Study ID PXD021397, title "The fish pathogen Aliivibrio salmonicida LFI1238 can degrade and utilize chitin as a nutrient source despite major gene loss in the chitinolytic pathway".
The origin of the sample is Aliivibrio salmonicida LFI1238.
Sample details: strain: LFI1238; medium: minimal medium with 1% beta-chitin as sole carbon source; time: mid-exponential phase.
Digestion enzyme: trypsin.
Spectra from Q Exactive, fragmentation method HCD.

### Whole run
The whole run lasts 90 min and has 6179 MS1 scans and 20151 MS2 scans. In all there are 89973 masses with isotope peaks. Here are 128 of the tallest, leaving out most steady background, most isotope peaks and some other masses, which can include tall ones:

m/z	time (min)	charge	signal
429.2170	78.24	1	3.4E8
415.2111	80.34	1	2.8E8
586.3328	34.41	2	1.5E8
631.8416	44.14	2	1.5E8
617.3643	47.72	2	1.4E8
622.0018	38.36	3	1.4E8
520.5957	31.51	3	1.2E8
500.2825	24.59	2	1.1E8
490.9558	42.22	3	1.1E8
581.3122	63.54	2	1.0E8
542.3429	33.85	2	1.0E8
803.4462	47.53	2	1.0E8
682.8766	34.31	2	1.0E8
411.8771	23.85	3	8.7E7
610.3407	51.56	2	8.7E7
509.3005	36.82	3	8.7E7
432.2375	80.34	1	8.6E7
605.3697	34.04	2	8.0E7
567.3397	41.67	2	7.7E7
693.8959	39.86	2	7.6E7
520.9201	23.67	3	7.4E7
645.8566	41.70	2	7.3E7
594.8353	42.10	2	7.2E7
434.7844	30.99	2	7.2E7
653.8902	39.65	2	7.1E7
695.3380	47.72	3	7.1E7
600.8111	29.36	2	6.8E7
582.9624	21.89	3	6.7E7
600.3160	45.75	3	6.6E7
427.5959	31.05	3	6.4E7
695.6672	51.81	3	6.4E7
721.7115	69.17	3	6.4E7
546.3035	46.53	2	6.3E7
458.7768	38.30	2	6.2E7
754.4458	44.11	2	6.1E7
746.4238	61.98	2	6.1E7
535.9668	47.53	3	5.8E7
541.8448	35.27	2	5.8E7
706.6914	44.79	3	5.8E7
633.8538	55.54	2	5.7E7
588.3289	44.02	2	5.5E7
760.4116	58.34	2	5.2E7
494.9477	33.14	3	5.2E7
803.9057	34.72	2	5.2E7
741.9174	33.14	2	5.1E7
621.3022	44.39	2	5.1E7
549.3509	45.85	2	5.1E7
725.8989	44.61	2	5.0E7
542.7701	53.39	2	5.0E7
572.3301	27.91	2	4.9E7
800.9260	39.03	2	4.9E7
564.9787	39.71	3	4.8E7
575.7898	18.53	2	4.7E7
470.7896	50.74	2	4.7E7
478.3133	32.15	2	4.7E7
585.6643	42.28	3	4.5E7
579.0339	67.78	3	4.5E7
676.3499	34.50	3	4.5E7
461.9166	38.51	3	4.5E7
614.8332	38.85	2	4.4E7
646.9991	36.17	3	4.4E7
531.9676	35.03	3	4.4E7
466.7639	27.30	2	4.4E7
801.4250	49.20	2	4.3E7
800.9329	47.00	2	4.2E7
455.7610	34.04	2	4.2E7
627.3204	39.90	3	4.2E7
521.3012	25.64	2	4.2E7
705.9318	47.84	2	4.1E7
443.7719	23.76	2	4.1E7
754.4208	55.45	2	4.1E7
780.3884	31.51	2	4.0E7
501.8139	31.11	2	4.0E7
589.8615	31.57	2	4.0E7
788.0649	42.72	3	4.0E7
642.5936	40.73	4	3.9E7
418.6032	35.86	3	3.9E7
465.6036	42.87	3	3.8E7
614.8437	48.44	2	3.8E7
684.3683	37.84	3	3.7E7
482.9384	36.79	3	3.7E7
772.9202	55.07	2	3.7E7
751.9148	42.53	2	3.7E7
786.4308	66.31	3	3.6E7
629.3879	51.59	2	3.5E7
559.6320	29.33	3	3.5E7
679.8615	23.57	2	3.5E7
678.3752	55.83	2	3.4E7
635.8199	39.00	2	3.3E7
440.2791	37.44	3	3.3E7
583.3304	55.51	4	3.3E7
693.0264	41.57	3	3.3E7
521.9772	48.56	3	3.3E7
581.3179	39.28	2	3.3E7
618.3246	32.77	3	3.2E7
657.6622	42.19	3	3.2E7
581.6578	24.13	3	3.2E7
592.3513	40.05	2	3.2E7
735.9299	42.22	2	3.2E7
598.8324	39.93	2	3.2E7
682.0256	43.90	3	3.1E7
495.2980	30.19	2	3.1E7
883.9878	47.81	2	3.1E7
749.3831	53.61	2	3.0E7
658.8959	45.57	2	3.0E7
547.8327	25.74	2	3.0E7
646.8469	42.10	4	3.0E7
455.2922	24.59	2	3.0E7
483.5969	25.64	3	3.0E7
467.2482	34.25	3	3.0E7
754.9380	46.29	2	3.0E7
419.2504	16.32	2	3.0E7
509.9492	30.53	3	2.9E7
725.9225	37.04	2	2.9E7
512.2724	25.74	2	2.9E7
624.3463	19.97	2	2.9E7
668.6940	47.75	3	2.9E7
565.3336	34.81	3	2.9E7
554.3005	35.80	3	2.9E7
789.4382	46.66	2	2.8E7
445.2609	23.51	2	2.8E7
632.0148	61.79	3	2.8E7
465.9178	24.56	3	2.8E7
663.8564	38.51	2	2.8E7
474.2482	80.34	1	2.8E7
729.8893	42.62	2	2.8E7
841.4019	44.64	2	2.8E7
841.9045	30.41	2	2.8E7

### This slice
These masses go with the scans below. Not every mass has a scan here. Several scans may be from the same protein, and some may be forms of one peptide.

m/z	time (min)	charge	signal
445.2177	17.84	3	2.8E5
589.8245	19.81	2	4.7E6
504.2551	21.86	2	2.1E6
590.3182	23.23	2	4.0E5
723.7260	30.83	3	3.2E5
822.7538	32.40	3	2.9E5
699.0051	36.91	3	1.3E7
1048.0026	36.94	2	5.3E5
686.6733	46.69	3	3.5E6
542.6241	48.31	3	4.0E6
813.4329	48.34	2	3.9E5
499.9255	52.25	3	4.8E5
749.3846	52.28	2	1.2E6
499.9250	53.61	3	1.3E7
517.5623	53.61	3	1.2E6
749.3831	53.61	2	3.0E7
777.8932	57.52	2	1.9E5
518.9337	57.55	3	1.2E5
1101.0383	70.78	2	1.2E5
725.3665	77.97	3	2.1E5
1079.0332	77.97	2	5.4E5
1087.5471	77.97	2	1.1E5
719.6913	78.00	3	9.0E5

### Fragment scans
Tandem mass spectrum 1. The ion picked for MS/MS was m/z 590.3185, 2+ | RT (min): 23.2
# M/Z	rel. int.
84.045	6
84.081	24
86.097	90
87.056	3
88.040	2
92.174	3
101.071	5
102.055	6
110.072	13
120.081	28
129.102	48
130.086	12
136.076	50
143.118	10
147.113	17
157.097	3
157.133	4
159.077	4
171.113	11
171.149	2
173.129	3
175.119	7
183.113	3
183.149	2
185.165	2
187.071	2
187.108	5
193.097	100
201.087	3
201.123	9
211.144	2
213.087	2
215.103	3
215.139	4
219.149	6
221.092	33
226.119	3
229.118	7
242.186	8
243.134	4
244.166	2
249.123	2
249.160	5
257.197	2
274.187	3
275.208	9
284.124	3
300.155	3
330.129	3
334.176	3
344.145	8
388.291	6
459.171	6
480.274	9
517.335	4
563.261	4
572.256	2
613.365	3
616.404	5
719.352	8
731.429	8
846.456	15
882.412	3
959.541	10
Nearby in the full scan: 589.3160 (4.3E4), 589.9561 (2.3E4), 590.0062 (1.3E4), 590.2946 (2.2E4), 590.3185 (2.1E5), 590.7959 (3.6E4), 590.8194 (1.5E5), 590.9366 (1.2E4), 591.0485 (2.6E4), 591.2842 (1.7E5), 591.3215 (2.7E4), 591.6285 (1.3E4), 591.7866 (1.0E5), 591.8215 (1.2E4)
Candidate sequences:
- GYLN[Deamidated]DVELKK, probability 0.99
Peak labels: 193.097 a2; 86.097 imm(L/I); 136.076 imm(Y); 129.102 y1-H2O; 221.092 b2; 84.081 imm(K-NH3); 147.113 y1; 846.456 y7; 130.086 y1-NH3; 959.541 y8; 201.123 int(LN[Deamidated]-CO); 275.208 y2; 480.274 y8²⁺; 731.429 y6; 344.145 int(LN[Deamidated]D); 242.186 int(LK); 229.118 int(LN[Deamidated]); 84.045 imm(E-H2O); 102.055 imm(E); 459.171 int(N[Deamidated]DVE); 388.291 y3; 616.404 y5; 187.108 int(DV-CO); 215.139 int(EL-CO); 517.335 y4; 243.134 int(EL); 330.129 int(N[Deamidated]DV); 334.176 b3; 215.103 int(DV); 88.040 imm(D); 257.197 y2-H2O

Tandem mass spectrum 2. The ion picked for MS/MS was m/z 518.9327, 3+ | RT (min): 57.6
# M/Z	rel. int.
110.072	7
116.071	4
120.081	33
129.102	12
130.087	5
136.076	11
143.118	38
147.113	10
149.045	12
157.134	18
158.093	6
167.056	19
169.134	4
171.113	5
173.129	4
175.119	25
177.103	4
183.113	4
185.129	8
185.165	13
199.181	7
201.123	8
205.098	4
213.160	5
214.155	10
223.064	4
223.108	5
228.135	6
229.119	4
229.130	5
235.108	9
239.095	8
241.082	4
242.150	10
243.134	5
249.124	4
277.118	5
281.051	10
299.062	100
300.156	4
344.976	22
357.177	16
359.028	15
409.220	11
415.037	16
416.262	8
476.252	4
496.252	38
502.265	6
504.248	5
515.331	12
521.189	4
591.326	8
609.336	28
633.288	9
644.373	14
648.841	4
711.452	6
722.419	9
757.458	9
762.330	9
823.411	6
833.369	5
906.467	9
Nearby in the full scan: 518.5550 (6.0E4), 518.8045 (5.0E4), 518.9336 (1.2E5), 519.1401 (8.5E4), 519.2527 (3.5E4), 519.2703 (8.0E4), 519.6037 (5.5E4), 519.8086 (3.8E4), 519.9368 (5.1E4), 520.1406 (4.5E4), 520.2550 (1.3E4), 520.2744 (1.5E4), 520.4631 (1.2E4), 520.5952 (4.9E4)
Candidate sequences:
- [Carbamidomethyl]-LADFEEALLSYAR, probability 0.90
Peak labels: 496.252 y4; 143.118 a1; 120.081 imm(F); 609.336 y5; 175.119 y1; 357.177 b3; 409.220 y3; 136.076 imm(Y); 214.155 a2; 242.150 b2; 762.330 b6; 722.419 y6; 633.288 b5; 591.326 y5-H2O; 158.093 y1-NH3; 171.113 b1; 833.369 b7; 229.130 y2-NH3; 504.248 b4; 476.252 a4; 521.189 int(DFEE)

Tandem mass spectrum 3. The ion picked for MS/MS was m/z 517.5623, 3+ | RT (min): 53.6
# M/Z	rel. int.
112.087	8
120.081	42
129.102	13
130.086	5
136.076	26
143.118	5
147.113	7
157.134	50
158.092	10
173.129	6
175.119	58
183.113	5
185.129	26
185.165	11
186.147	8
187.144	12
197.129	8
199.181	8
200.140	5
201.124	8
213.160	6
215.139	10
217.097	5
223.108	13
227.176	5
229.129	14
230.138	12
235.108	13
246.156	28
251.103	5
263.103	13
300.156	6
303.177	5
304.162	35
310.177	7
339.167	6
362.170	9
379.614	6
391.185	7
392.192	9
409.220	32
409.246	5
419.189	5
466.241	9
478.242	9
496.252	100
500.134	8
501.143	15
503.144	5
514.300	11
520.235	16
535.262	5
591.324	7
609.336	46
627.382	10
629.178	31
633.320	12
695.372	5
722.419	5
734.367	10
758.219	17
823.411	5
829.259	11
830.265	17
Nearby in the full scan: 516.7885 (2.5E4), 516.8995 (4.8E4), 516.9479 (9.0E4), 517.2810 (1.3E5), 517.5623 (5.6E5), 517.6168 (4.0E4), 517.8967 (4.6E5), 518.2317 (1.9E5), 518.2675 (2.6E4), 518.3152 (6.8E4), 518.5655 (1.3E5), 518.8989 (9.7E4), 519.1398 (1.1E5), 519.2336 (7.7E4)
Compared with scan 2, this peptide measures about 4.11 Da lighter. The peaks in common include that scan's y1, y3, y4, y5 and y6. Moved by the same mass: that scan's b4 to 500.134, b5 to 629.178, b6 to 758.219, b7 to 829.259.
Candidate sequences:
- LADFEEALLSYAR with an iron(III) ion in place of three protons (+52.911 Da); the site is not settled, probability 0.90
Peak labels: 496.252 y4; 175.119 y1; 157.134 a2; 609.336 y5; 120.081 imm(F); 409.220 y3; 629.178 b5; 246.156 y2; 136.076 imm(Y); 185.129 b2; 758.219 b6; 229.129 y2-NH3; 223.108 int(SY-CO); 235.108 int(YA); 829.259 b7; 158.092 y1-NH3; 478.242 y4-H2O; 392.192 y3-NH3; 201.124 int(LS); 199.181 int(LL-CO); 500.134 b4; 112.087 imm(R-NH3); 591.324 y5-H2O; 173.129 int(LS-CO); 251.103 int(SY); 183.113 int(LS-H2O); 722.419 y6; 227.176 int(LL)

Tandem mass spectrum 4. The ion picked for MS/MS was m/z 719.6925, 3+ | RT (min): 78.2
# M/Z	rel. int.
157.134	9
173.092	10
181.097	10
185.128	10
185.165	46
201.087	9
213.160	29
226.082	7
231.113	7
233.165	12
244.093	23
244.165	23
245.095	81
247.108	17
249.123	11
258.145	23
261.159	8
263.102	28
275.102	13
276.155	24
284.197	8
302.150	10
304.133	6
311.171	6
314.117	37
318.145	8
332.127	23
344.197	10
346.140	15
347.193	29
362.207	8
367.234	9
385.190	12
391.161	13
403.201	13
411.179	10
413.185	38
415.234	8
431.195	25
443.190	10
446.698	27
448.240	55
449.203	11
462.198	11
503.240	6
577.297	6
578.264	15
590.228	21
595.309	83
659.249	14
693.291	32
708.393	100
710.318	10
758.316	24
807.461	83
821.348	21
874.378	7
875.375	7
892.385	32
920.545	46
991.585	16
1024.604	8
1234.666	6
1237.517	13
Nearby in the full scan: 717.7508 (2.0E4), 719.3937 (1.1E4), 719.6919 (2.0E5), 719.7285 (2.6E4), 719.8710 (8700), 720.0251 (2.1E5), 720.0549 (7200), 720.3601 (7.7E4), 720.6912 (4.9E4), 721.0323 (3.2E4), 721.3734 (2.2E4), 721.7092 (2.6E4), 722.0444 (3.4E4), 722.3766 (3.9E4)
Candidate sequences:
- [Gln->pyro-Glu]-QYAPM[Oxidation]SVFDQALVIFTAEK, probability 0.99
Peak labels: 708.393 y6; 807.461 y7; 595.309 y5; 245.095 int(PM[Oxidation]); 448.240 y4; 185.165 int(LV-CO); 920.545 y8; 314.117 int(PM[Oxidation]S-H2O); 693.291 int(PM[Oxidation]SVFD); 347.193 y3; 213.160 int(LV); 263.102 int(FD); 431.195 int(PM[Oxidation]SV); 758.316 b7-H2O; 276.155 y2; 258.145 y2-H2O; 244.093 int(DQ); 332.127 int(PM[Oxidation]S); 590.228 b5; 247.108 a2; 991.585 y9; 578.264 int(PM[Oxidation]SVF); 346.140 b3; 659.249 b6-H2O; 1237.517 b11; 391.161 int(FDQ); 275.102 b2; 233.165 int(IF-CO); 449.203 int(SVFD); 462.198 int(FDQA); 249.123 int(FT); 185.128 int(AL); 173.092 int(TA); 344.197 int(IFT-H2O); 443.190 b4; 157.134 int(AL-CO); 201.087 int(AE); 362.207 int(IFT); 261.159 int(IF); 284.197 int(ALV); 318.145 a3; 231.113 int(FT-H2O); 577.297 y5-H2O; 1234.666 y11

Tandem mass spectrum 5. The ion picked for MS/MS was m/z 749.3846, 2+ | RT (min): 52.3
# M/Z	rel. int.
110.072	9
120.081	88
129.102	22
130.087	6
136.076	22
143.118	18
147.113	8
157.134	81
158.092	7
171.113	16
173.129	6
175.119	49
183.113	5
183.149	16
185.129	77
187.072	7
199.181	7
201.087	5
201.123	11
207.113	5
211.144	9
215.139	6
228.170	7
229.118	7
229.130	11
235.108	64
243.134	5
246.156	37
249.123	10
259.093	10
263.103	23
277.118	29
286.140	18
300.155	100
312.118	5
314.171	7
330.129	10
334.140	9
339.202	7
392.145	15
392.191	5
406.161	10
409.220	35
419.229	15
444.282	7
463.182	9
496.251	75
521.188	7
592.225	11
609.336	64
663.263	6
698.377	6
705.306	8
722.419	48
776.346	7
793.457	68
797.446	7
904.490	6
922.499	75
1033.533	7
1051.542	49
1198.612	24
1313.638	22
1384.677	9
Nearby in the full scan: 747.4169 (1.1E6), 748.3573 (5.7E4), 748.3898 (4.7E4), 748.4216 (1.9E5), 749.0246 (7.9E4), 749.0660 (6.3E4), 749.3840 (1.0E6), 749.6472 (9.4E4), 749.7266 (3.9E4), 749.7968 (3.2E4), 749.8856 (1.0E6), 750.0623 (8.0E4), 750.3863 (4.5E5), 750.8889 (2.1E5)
Against scan 2, this peptide measures about 57.02 Da lighter. Shared peaks include scan 2's y1, y3, y4, y5 and y6. Moved by the same mass: scan 2's b2 to 185.129, b3 to 300.155, b6 to 705.306, b7 to 776.346.
Candidate sequences:
- LADFEEALLSYAR, probability 0.99
Peak labels: 300.155 b3; 120.081 imm(F); 157.134 a2; 185.129 b2; 922.499 y8; 496.251 y4; 793.457 y7; 609.336 y5; 235.108 int(YA); 175.119 y1; 1051.542 y9; 722.419 y6; 246.156 y2; 409.220 y3; 277.118 int(FE); 1198.612 y10; 263.103 int(DF); 1313.638 y11; 136.076 imm(Y); 392.145 int(DFE); 229.130 y2-NH3; 201.123 int(LS); 330.129 int(EEA); 259.093 int(EE); 406.161 int(FEE); 249.123 int(FE-CO); 334.140 int(ADF); 1384.677 y12; 463.182 int(ADFE); 705.306 b6; 1033.533 y9-H2O; 158.092 y1-NH3; 521.188 int(DFEE); 314.171 int(EAL); 776.346 b7; 187.072 int(AD); 904.490 y8-H2O; 173.129 int(LS-CO); 201.087 int(EA); 207.113 int(YA-CO); 392.191 y3-NH3; 312.118 int(EEA-H2O); 183.113 int(LS-H2O)

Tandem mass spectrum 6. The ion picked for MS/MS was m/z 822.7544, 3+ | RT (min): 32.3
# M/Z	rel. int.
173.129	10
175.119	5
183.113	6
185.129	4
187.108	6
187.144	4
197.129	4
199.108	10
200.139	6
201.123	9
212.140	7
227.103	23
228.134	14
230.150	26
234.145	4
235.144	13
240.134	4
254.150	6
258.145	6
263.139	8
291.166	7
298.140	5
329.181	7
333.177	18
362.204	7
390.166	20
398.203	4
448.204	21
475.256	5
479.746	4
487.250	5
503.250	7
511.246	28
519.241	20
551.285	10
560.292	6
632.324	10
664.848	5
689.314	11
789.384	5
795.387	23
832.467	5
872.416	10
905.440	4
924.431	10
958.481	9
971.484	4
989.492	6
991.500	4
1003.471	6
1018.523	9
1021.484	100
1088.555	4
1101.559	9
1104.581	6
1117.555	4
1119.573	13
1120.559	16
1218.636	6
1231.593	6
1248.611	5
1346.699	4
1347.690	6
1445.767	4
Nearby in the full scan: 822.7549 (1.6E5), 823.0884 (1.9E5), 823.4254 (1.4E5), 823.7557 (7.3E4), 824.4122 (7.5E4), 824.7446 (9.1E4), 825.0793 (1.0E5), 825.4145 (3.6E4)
Candidate sequences:
- TKPATM[Oxidation]TTGLTVQVPEYIAN[Deamidated]GEK, probability 0.99
Peak labels: 1021.484 y9; 511.246 y9²⁺; 230.150 b2; 227.103 int(PE); 795.387 y7; 448.204 y4; 519.241 y5; 390.166 int(PEY); 333.177 y3; 1120.559 y10; 228.134 int(VQ); 1119.573 b11; 689.314 int(PEYIAN[Deamidated]); 199.108 int(PE-CO); 924.431 y8; 632.324 y6; 173.129 int(TV-CO); 551.285 b11-H2O²⁺; 1018.523 b10; 1101.559 b11-H2O; 201.123 int(TV); 503.250 int(PEYI); 212.140 b2-H2O; 329.181 int(TVQ); 258.145 y2-H2O; 1003.471 y9-H2O; 1218.636 b12; 1347.690 y12; 200.139 int(VQ-CO); 560.292 b11²⁺; 1231.593 y11-NH3; 183.113 int(TV-H2O); 664.848 b13-H2O²⁺; 1248.611 y11; 905.440 b9; 185.129 int(IA); 1445.767 b14; 1346.699 b13; 197.129 int(VP)

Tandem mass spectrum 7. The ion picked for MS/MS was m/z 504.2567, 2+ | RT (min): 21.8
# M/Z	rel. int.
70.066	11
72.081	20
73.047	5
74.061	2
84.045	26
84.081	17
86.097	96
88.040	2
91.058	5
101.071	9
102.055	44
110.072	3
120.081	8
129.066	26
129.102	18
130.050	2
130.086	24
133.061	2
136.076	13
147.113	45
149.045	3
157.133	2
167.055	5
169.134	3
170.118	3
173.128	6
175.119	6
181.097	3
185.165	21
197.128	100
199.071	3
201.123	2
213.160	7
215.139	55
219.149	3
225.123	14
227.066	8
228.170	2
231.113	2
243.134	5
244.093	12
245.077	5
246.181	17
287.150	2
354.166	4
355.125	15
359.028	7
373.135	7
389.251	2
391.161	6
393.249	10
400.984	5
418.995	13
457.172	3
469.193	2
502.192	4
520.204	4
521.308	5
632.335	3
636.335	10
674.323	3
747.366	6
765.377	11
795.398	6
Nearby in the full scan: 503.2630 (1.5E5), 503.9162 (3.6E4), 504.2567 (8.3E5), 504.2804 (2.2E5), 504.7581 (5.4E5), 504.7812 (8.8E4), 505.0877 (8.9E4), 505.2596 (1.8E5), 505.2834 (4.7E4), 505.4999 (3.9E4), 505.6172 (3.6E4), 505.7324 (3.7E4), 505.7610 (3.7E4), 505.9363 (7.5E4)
Candidate sequences:
- EIEDQFVK, probability 0.99
Peak labels: 86.097 imm(L/I); 215.139 a2; 147.113 y1; 102.055 a1; 84.045 imm(E-H2O); 130.086 y1-NH3; 72.081 imm(V); 129.102 y1-H2O; 246.181 y2; 84.081 imm(K-NH3); 355.125 int(EDQ-H2O); 225.123 b2-H2O; 244.093 int(DQ); 765.377 y6; 636.335 y5; 393.249 y3; 101.071 imm(Q); 227.066 int(ED-H2O); 120.081 imm(F); 373.135 int(EDQ); 391.161 int(DQF); 747.366 y6-H2O; 521.308 y4; 243.134 b2; 245.077 int(ED); 520.204 int(EDQF); 354.166 b3-H2O; 469.193 b4-H2O; 88.040 imm(D); 228.170 y2-H2O

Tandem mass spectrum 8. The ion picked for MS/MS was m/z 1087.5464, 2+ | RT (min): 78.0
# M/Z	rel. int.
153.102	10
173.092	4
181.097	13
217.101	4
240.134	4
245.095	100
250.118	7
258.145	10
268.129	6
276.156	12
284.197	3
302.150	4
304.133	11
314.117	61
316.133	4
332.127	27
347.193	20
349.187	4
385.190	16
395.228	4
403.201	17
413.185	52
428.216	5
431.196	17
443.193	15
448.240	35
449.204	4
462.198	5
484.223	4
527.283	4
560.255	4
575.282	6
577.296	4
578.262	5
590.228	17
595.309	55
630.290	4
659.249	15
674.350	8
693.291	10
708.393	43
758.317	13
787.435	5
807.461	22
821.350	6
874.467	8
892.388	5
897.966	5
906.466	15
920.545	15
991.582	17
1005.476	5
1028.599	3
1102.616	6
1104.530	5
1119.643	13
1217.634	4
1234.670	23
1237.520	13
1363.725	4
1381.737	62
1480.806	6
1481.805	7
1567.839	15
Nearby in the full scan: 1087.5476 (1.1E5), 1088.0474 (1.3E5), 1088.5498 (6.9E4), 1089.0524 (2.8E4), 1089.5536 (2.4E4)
Against scan 4, this peptide measures about 17.02 Da heavier. The peaks in common include scan 4's y3, y4, y5, y6, y7, y8, y9 and y11.
Candidate sequences:
- QYAPM[Oxidation]SVFDQALVIFTAEK, probability 0.99
Peak labels: 245.095 int(PM[Oxidation]); 1381.737 y12; 314.117 int(PM[Oxidation]S-H2O); 595.309 y5; 708.393 y6; 448.240 y4; 332.127 int(PM[Oxidation]S); 1234.670 y11; 807.461 y7; 347.193 y3; 991.582 y9; 431.196 int(PM[Oxidation]SV); 590.228 b5-NH3; 906.466 y16²⁺; 920.545 y8; 1567.839 y14; 443.193 b4-NH3; 1119.643 y10; 1237.520 b11-NH3; 276.156 y2; 693.291 int(PM[Oxidation]SVFD); 258.145 y2-H2O; 874.467 y16-CH4SO²⁺; 1481.805 y13 13C; 1480.806 y13; 1102.616 y10-NH3; 428.216 int(DQAL); 578.262 int(PM[Oxidation]SVF); 462.198 int(FDQA); 577.296 y5-H2O; 1363.725 y12-H2O; 173.092 int(TA); 449.204 int(SVFD); 217.101 int(PM[Oxidation]-CO); 630.290 b6-CH4SO; 1217.634 y11-NH3; 316.133 int(APM[Oxidation]); 284.197 int(ALV)

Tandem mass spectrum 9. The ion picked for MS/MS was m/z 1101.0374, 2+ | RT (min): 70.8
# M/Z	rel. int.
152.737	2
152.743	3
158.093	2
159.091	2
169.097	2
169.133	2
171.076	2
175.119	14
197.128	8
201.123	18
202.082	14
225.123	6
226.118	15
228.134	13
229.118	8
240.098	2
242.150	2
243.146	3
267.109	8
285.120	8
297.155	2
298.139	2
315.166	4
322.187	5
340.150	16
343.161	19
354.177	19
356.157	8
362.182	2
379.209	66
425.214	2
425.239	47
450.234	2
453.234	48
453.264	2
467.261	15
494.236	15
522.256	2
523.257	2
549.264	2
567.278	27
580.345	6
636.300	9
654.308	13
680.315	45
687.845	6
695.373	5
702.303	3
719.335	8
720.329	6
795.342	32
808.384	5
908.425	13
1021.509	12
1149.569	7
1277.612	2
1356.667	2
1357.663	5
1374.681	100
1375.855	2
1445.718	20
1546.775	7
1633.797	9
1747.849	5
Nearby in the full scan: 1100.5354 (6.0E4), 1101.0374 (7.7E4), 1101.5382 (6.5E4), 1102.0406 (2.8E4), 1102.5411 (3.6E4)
Candidate sequences:
- [Gln->pyro-Glu]-QLDEWTISTMSPKYYTVR, probability 0.25
Peak labels: 340.150 b3; 175.119 y1; 197.128 a2; 225.123 b2; 158.093 y1-NH3; 159.091 imm(W)

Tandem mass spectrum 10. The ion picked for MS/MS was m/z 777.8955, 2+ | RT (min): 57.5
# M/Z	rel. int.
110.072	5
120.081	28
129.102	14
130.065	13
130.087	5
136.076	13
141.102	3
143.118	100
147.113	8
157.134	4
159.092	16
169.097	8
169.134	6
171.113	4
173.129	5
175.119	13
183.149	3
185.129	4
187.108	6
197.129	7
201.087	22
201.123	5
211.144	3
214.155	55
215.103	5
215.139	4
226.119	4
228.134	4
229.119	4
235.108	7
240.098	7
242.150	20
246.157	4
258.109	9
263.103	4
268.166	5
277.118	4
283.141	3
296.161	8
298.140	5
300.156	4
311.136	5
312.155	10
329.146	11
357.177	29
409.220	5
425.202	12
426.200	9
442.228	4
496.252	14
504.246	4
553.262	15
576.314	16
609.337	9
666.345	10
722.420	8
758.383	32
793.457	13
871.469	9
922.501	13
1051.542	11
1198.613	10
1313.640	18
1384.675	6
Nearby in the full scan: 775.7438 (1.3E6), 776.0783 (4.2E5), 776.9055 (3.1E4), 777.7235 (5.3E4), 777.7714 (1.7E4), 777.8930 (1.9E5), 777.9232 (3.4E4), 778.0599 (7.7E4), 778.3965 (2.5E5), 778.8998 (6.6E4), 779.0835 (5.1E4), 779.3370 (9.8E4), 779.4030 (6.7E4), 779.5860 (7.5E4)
The same neutral mass as scan 2, in a different charge state and at about the same time. The peaks in common include that scan's b2, b3, b4, y1, y3, y4, y5 and y6.
Candidate sequences:
- [Carbamidomethyl]-LADFEEALLSYAR, probability 0.85
Peak labels: 143.118 a1; 214.155 a2; 357.177 b3; 120.081 imm(F); 201.087 int(EA); 242.150 b2; 1313.640 y11; 496.252 y4; 175.119 y1; 793.457 y7; 136.076 imm(Y); 922.501 y8; 1051.542 y9; 1198.613 y10; 609.337 y5; 722.420 y6; 235.108 int(YA); 1384.675 y12; 173.129 int(LS-CO); 201.123 int(LS); 409.220 y3; 263.103 int(DF); 246.157 y2; 277.118 int(FE); 504.246 b4; 157.134 int(AL-CO); 185.129 int(AL); 171.113 b1

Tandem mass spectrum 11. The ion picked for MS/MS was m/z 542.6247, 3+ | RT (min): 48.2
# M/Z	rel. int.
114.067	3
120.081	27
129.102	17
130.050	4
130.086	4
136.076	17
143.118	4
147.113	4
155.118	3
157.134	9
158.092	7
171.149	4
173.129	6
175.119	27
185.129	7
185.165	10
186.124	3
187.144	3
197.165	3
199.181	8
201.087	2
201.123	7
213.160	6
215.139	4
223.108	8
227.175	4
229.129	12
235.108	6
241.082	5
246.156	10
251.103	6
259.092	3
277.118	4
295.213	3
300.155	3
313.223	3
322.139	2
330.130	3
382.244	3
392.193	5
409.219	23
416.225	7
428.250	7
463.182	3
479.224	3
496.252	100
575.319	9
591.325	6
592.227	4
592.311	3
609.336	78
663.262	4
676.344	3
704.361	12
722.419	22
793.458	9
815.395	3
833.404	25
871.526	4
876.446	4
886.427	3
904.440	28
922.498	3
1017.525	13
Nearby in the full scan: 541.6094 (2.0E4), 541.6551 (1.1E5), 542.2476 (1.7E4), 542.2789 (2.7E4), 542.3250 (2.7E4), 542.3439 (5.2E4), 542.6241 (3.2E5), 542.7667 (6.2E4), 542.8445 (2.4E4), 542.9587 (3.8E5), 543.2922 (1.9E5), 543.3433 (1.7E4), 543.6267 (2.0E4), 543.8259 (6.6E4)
Against scan 10, the neutral mass is about 71.08 Da heavier. Recurring here: scan 10's y1, y2, y3, y4, y5, y6, y7 and y8. Shifted by that mass: scan 10's b2 to 313.223 (b3 here), b3 to 428.250 (b4 here), b4 to 575.319 (b5 here).
Candidate sequences:
- KLADFEEALLSYAR, probability 0.99
Peak labels: 496.252 y4; 609.336 y5; 904.440 b8; 120.081 imm(F); 175.119 y1; 833.404 b7; 409.219 y3; 722.419 y6; 136.076 imm(Y); 1017.525 b9; 229.129 y2-NH3; 704.361 b6; 246.156 y2; 575.319 b5; 157.134 int(LA-CO); 793.458 y7; 223.108 int(SY-CO); 199.181 int(LL-CO); 201.123 int(LS); 158.092 y1-NH3; 185.129 int(LA); 428.250 b4; 591.325 y5-H2O; 251.103 int(SY); 173.129 int(LS-CO); 235.108 int(YA); 392.193 y3-NH3; 241.082 int(EE-H2O); 876.446 a8; 277.118 int(FE); 227.175 int(LL); 313.223 b3; 259.092 int(EE); 886.427 b8-H2O; 479.224 y4-NH3; 463.182 int(ADFE); 815.395 b7-H2O; 330.130 int(EEA); 922.498 y8; 592.311 y5-NH3; 295.213 b3-H2O; 300.155 int(LAD); 322.139 int(SYA); 201.087 int(EA)

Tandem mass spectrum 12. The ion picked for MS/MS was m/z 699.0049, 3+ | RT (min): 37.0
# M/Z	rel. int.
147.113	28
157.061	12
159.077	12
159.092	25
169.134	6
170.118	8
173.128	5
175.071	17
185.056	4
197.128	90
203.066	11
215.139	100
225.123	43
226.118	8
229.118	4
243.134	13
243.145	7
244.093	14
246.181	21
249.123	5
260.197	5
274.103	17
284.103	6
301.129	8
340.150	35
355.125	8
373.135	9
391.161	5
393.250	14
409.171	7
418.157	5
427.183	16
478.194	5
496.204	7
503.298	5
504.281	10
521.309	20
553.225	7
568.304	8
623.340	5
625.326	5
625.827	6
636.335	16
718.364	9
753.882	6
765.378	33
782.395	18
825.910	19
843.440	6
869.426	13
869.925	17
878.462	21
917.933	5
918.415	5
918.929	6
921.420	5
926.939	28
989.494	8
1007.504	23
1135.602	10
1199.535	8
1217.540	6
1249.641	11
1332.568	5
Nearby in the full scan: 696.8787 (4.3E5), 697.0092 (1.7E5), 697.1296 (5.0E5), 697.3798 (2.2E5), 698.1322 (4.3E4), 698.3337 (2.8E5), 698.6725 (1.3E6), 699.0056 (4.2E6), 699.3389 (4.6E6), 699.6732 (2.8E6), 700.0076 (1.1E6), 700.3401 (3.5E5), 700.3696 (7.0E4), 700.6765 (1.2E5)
Compared with scan 7, the neutral mass is about 1087.49 Da heavier. The peaks in common include scan 7's b2, y1, y2, y3, y4, y5 and y6.
Candidate sequences:
- EIDSSGAWNKEIEDQFVK, probability 0.99
Peak labels: 215.139 a2; 197.128 y3²⁺; 225.123 b2-H2O; 340.150 b3-H2O; 765.378 y6; 926.939 y16²⁺; 147.113 y1; 159.092 imm(W); 1007.504 y8; 246.181 y2; 878.462 y7; 521.309 y4; 825.910 y14²⁺; 782.395 y13²⁺; 175.071 int(SS); 869.925 y15²⁺ 13C; 427.183 b4-H2O; 636.335 y5; 393.250 y3; 244.093 int(DQ); 243.134 b2; 869.426 y15²⁺; 157.061 int(SS-H2O); 1249.641 y10; 203.066 int(DS); 504.281 y4-NH3; 1135.602 y9; 373.135 int(EDQ); 718.364 y11²⁺; 355.125 int(EDQ-H2O); 568.304 y9²⁺; 301.129 int(WN); 989.494 y8-H2O; 1199.535 b11-H2O; 243.145 int(NK); 1217.540 b11; 625.827 y10²⁺ 13C; 753.882 y12²⁺; 917.933 y16-H2O²⁺; 503.298 y4-H2O; 391.161 int(DQF); 625.326 y10²⁺; 229.118 int(ID); 185.056 int(DS-H2O)

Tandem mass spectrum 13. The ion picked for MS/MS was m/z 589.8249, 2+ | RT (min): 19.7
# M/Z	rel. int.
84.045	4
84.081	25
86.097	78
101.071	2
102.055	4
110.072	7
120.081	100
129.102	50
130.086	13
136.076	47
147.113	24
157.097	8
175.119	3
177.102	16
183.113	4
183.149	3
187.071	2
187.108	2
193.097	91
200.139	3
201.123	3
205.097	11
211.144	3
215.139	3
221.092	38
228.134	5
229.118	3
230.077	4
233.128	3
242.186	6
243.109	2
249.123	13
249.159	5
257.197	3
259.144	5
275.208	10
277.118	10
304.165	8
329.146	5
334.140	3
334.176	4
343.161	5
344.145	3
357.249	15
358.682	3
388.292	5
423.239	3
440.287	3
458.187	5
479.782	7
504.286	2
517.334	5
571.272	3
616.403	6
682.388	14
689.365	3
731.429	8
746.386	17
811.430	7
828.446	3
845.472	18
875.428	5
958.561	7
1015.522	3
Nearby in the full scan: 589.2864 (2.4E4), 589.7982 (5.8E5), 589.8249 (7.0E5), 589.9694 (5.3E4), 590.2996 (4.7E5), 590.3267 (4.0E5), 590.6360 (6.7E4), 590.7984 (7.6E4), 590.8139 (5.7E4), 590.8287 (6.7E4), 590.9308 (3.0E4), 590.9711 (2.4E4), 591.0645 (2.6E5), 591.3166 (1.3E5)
Against scan 1, this peptide measures about 0.99 Da lighter. The peaks in common include scan 1's b2, b3, y1, y2, y3, y4, y5 and y6. Shifted by that mass, divided by the ion's charge: scan 1's y7 to 845.472, y8 to 958.561, y8²⁺ to 479.782.
Candidate sequences:
- GYLNDVELKK, probability 0.99
Peak labels: 193.097 a2; 86.097 imm(L/I); 129.102 y1-H2O; 136.076 imm(Y); 221.092 b2; 84.081 imm(K-NH3); 147.113 y1; 845.472 y7; 130.086 y1-NH3; 275.208 y2; 731.429 y6; 958.561 y8; 479.782 y8²⁺; 242.186 int(LK); 616.403 y5; 228.134 int(LN); 388.292 y3; 343.161 int(LND); 517.334 y4; 329.146 int(NDV); 458.187 int(NDVE); 84.045 imm(E-H2O); 102.055 imm(E); 230.077 int(ND); 334.176 b3; 828.446 y7-NH3; 200.139 int(LN-CO); 229.118 int(VE); 344.145 int(DVE); 423.239 y7²⁺; 257.197 y2-H2O; 201.123 int(VE-CO)
Probably co-isolated: VGFEGGQM[Oxidation]PLK (2+), giving 157.097 b2; 304.165 b3; 357.249 y3; 504.286 y4; 689.365 y6; 746.386 y7; 875.428 y8

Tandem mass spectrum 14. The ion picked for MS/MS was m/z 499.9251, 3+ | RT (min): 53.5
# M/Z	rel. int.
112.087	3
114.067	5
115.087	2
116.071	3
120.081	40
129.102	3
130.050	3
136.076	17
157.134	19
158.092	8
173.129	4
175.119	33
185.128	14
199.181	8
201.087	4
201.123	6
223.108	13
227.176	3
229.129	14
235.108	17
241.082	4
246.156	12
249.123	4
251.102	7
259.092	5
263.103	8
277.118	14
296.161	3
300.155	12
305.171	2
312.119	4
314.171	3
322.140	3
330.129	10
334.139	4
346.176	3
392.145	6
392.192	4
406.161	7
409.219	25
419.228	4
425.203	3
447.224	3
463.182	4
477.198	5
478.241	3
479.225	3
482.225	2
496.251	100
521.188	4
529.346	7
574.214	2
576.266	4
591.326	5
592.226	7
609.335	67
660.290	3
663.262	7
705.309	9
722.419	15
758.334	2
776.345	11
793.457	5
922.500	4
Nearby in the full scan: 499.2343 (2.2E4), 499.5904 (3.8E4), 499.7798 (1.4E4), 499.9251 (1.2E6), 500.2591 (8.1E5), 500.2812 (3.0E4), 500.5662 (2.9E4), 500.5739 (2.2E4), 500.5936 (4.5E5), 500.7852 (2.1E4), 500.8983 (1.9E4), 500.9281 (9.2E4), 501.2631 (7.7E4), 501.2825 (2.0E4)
Same neutral mass as scan 5, at another charge. Recurring here: scan 5's y1, y2, y3, y4, y5, y6, y7 and y8.
Candidate sequences:
- LADFEEALLSYAR, probability 0.99
Peak labels: 496.251 y4; 609.335 y5; 120.081 imm(F); 175.119 y1; 409.219 y3; 157.134 a2; 235.108 int(YA); 136.076 imm(Y); 722.419 y6; 277.118 int(FE); 185.128 b2; 229.129 y2-NH3; 223.108 int(SY-CO); 246.156 y2; 300.155 b3; 776.345 b7; 330.129 int(EEA); 705.309 b6; 158.092 y1-NH3; 263.103 int(DF); 199.181 int(LL-CO); 251.102 int(SY); 406.161 int(FEE); 201.123 int(LS); 392.145 int(DFE); 591.326 y5-H2O; 793.457 y7; 259.092 int(EE); 477.198 int(FEEA); 463.182 int(ADFE); 576.266 b5; 392.192 y3-NH3; 249.123 int(FE-CO); 241.082 int(EE-H2O); 173.129 int(LS-CO); 334.139 int(ADF); 521.188 int(DFEE); 312.119 int(EEA-H2O); 922.500 y8; 419.228 a4; 201.087 int(EA); 447.224 b4; 314.171 int(EAL); 479.225 y4-NH3; 478.241 y4-H2O; 227.176 int(LL); 112.087 imm(R-NH3); 322.140 int(SYA); 296.161 int(EAL-H2O); 758.334 b7-H2O; 305.171 y5²⁺

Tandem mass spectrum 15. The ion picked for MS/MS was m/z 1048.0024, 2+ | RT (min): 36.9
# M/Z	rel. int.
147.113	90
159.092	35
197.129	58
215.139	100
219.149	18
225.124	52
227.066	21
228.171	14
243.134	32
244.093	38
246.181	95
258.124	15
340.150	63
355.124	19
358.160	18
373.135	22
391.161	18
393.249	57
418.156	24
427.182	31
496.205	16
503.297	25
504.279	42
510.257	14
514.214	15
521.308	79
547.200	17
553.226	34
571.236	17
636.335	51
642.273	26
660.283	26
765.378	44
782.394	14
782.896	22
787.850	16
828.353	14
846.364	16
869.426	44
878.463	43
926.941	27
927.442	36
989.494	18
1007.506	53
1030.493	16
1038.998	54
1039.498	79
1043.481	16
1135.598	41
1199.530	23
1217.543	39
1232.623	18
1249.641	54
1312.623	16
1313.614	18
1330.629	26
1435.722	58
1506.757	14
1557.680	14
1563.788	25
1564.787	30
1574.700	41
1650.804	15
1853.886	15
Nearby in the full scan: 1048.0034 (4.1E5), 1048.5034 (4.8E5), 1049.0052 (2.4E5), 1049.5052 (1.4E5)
The same neutral mass as scan 12, at another charge and at about the same time. Shared peaks include that scan's y6, y7, y8, y9, y10, y13²⁺, y15²⁺ and y16²⁺.
Candidate sequences:
- EIDSSGAWNKEIEDQFVK, probability 0.99
Peak labels: 215.139 a2; 246.181 y2; 147.113 y1; 521.308 y4; 1039.498 prec-NH3²⁺; 340.150 b3-H2O; 1435.722 y11; 393.249 y3; 1249.641 y10; 1038.998 prec-H2O²⁺; 1007.506 y8; 225.124 b2-H2O; 636.335 y5; 765.378 y6; 869.426 y15²⁺; 878.463 y7; 504.279 y4-NH3; 1574.700 b14; 1135.598 y9; 1217.543 b11; 244.093 int(DQ); 927.442 y16²⁺ 13C; 159.092 imm(W); 243.134 b2; 427.182 b4-H2O; 1564.787 y13 13C; 926.941 y16²⁺; 1330.629 b12; 642.273 b7-H2O; 660.283 b7; 1563.788 y13; 503.297 y4-H2O; 1199.530 b11-H2O; 373.135 int(EDQ); 782.896 y13²⁺ 13C; 355.124 int(EDQ-H2O); 989.494 y8-H2O; 1232.623 y10-NH3; 358.160 b3; 391.161 int(DQF); 571.236 b6-H2O; 1312.623 b12-H2O; 787.850 b14²⁺; 846.364 b8; 1650.804 y14; 514.214 b5-H2O; 258.124 int(AW); 828.353 b8-H2O; 228.171 y2-H2O; 1557.680 b14-NH3; 782.394 y13²⁺; 1506.757 y12

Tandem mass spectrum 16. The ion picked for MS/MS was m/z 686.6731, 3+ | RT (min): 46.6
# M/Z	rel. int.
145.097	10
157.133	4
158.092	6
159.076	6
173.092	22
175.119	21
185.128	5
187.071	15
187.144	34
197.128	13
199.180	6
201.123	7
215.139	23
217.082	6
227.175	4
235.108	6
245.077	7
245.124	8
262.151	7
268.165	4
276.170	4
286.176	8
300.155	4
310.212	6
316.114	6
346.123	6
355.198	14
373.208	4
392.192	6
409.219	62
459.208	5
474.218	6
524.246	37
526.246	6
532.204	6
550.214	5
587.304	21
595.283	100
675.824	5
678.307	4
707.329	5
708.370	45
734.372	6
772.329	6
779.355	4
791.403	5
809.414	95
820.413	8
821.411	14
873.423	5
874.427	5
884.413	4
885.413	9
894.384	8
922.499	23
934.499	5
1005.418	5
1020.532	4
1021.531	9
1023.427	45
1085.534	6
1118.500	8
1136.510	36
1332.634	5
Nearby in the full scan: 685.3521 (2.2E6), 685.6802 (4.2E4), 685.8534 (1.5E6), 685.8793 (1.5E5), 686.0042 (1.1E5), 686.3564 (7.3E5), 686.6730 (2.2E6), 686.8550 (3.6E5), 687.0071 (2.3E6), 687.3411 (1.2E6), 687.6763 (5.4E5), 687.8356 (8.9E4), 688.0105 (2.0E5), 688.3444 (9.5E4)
Candidate sequences:
- ADESFKTDEIITLADFSR, probability 0.99
Peak labels: 595.283 y5; 809.414 y7; 409.219 y3; 708.370 y6; 1023.427 b9; 524.246 y4; 1136.510 b10; 187.144 int(IT-CO); 215.139 int(IT); 922.499 y8; 175.119 y1; 187.071 b2; 197.128 int(IT-H2O); 245.124 y2-NH3; 1118.500 b10-H2O; 894.384 b8; 245.077 int(DE); 262.151 y2; 159.076 a2; 474.218 int(KTDE); 532.204 b5-H2O; 217.082 int(ES); 158.092 y1-NH3; 199.180 int(II-CO); 346.123 int(TDE); 392.192 y3-NH3; 235.108 int(SF); 316.114 b3; 459.208 int(TDEI); 1332.634 b12-H2O; 675.824 b12²⁺; 1005.418 b9-H2O; 791.403 y7-H2O; 550.214 b5; 185.128 int(LA); 157.133 int(LA-CO); 779.355 b7; 300.155 int(LAD); 678.307 b6; 227.175 int(II); 276.170 int(FK)
Probably co-isolated: TALSILNMGFM[Oxidation]R (2+), giving 173.092 b2; 286.176 b3; 373.208 b4; 526.246 y4; 884.413 y7

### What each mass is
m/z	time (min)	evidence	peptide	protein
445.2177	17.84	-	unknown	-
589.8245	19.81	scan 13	GYLNDVELKK	atpA
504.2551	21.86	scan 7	EIEDQFVK	atpA
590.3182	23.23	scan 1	GYLN[Deamidated]DVELKK	atpA
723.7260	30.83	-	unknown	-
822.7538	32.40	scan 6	TKPATM[Oxidation]TTGLTVQVPEYIAN[Deamidated]GEK	VSAL_I1536
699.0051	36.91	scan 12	EIDSSGAWNKEIEDQFVK	atpA
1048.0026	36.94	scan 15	EIDSSGAWNKEIEDQFVK	atpA
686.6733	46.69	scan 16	ADESFKTDEIITLADFSR	VSAL_I1536
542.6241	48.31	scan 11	KLADFEEALLSYAR	atpA
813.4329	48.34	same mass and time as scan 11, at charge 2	KLADFEEALLSYAR	atpA
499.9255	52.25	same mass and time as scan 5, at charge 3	LADFEEALLSYAR	atpA
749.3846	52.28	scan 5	LADFEEALLSYAR	atpA
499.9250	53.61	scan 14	LADFEEALLSYAR	atpA
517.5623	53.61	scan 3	LADFEEALLSYAR + an iron(III) ion in place of three protons (+52.911 Da) (site open)	atpA
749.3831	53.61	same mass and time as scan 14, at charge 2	LADFEEALLSYAR	atpA
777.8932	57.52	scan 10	[Carbamidomethyl]-LADFEEALLSYAR	atpA
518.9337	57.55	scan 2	[Carbamidomethyl]-LADFEEALLSYAR	atpA
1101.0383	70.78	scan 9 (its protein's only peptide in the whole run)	[Gln->pyro-Glu]-QLDEWTISTMSPKYYTVR (only a guess)	Lipoprotein (B6EKI0), if the peptide is right (rests on one peptide)
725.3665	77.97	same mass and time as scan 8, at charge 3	QYAPM[Oxidation]SVFDQALVIFTAEK	atpA
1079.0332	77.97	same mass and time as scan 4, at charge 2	[Gln->pyro-Glu]-QYAPM[Oxidation]SVFDQALVIFTAEK	atpA
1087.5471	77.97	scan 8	QYAPM[Oxidation]SVFDQALVIFTAEK	atpA
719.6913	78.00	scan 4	[Gln->pyro-Glu]-QYAPM[Oxidation]SVFDQALVIFTAEK	atpA

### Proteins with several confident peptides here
- Scans 1, 2, 3, 4, 5, 7, 8, 10, 11, 12, 13, 14 and 15: 6 peptides of ATP synthase subunit alpha (atpA, B6EHT9). These scans cover residues 435-476 and 485-502 of its 513 residues.
- Scans 6 and 16: 2 peptides of Elongation factor P-like protein (VSAL_I1536, B6ELB8). These scans cover residues 52-69 and 152-174 of its 188 residues.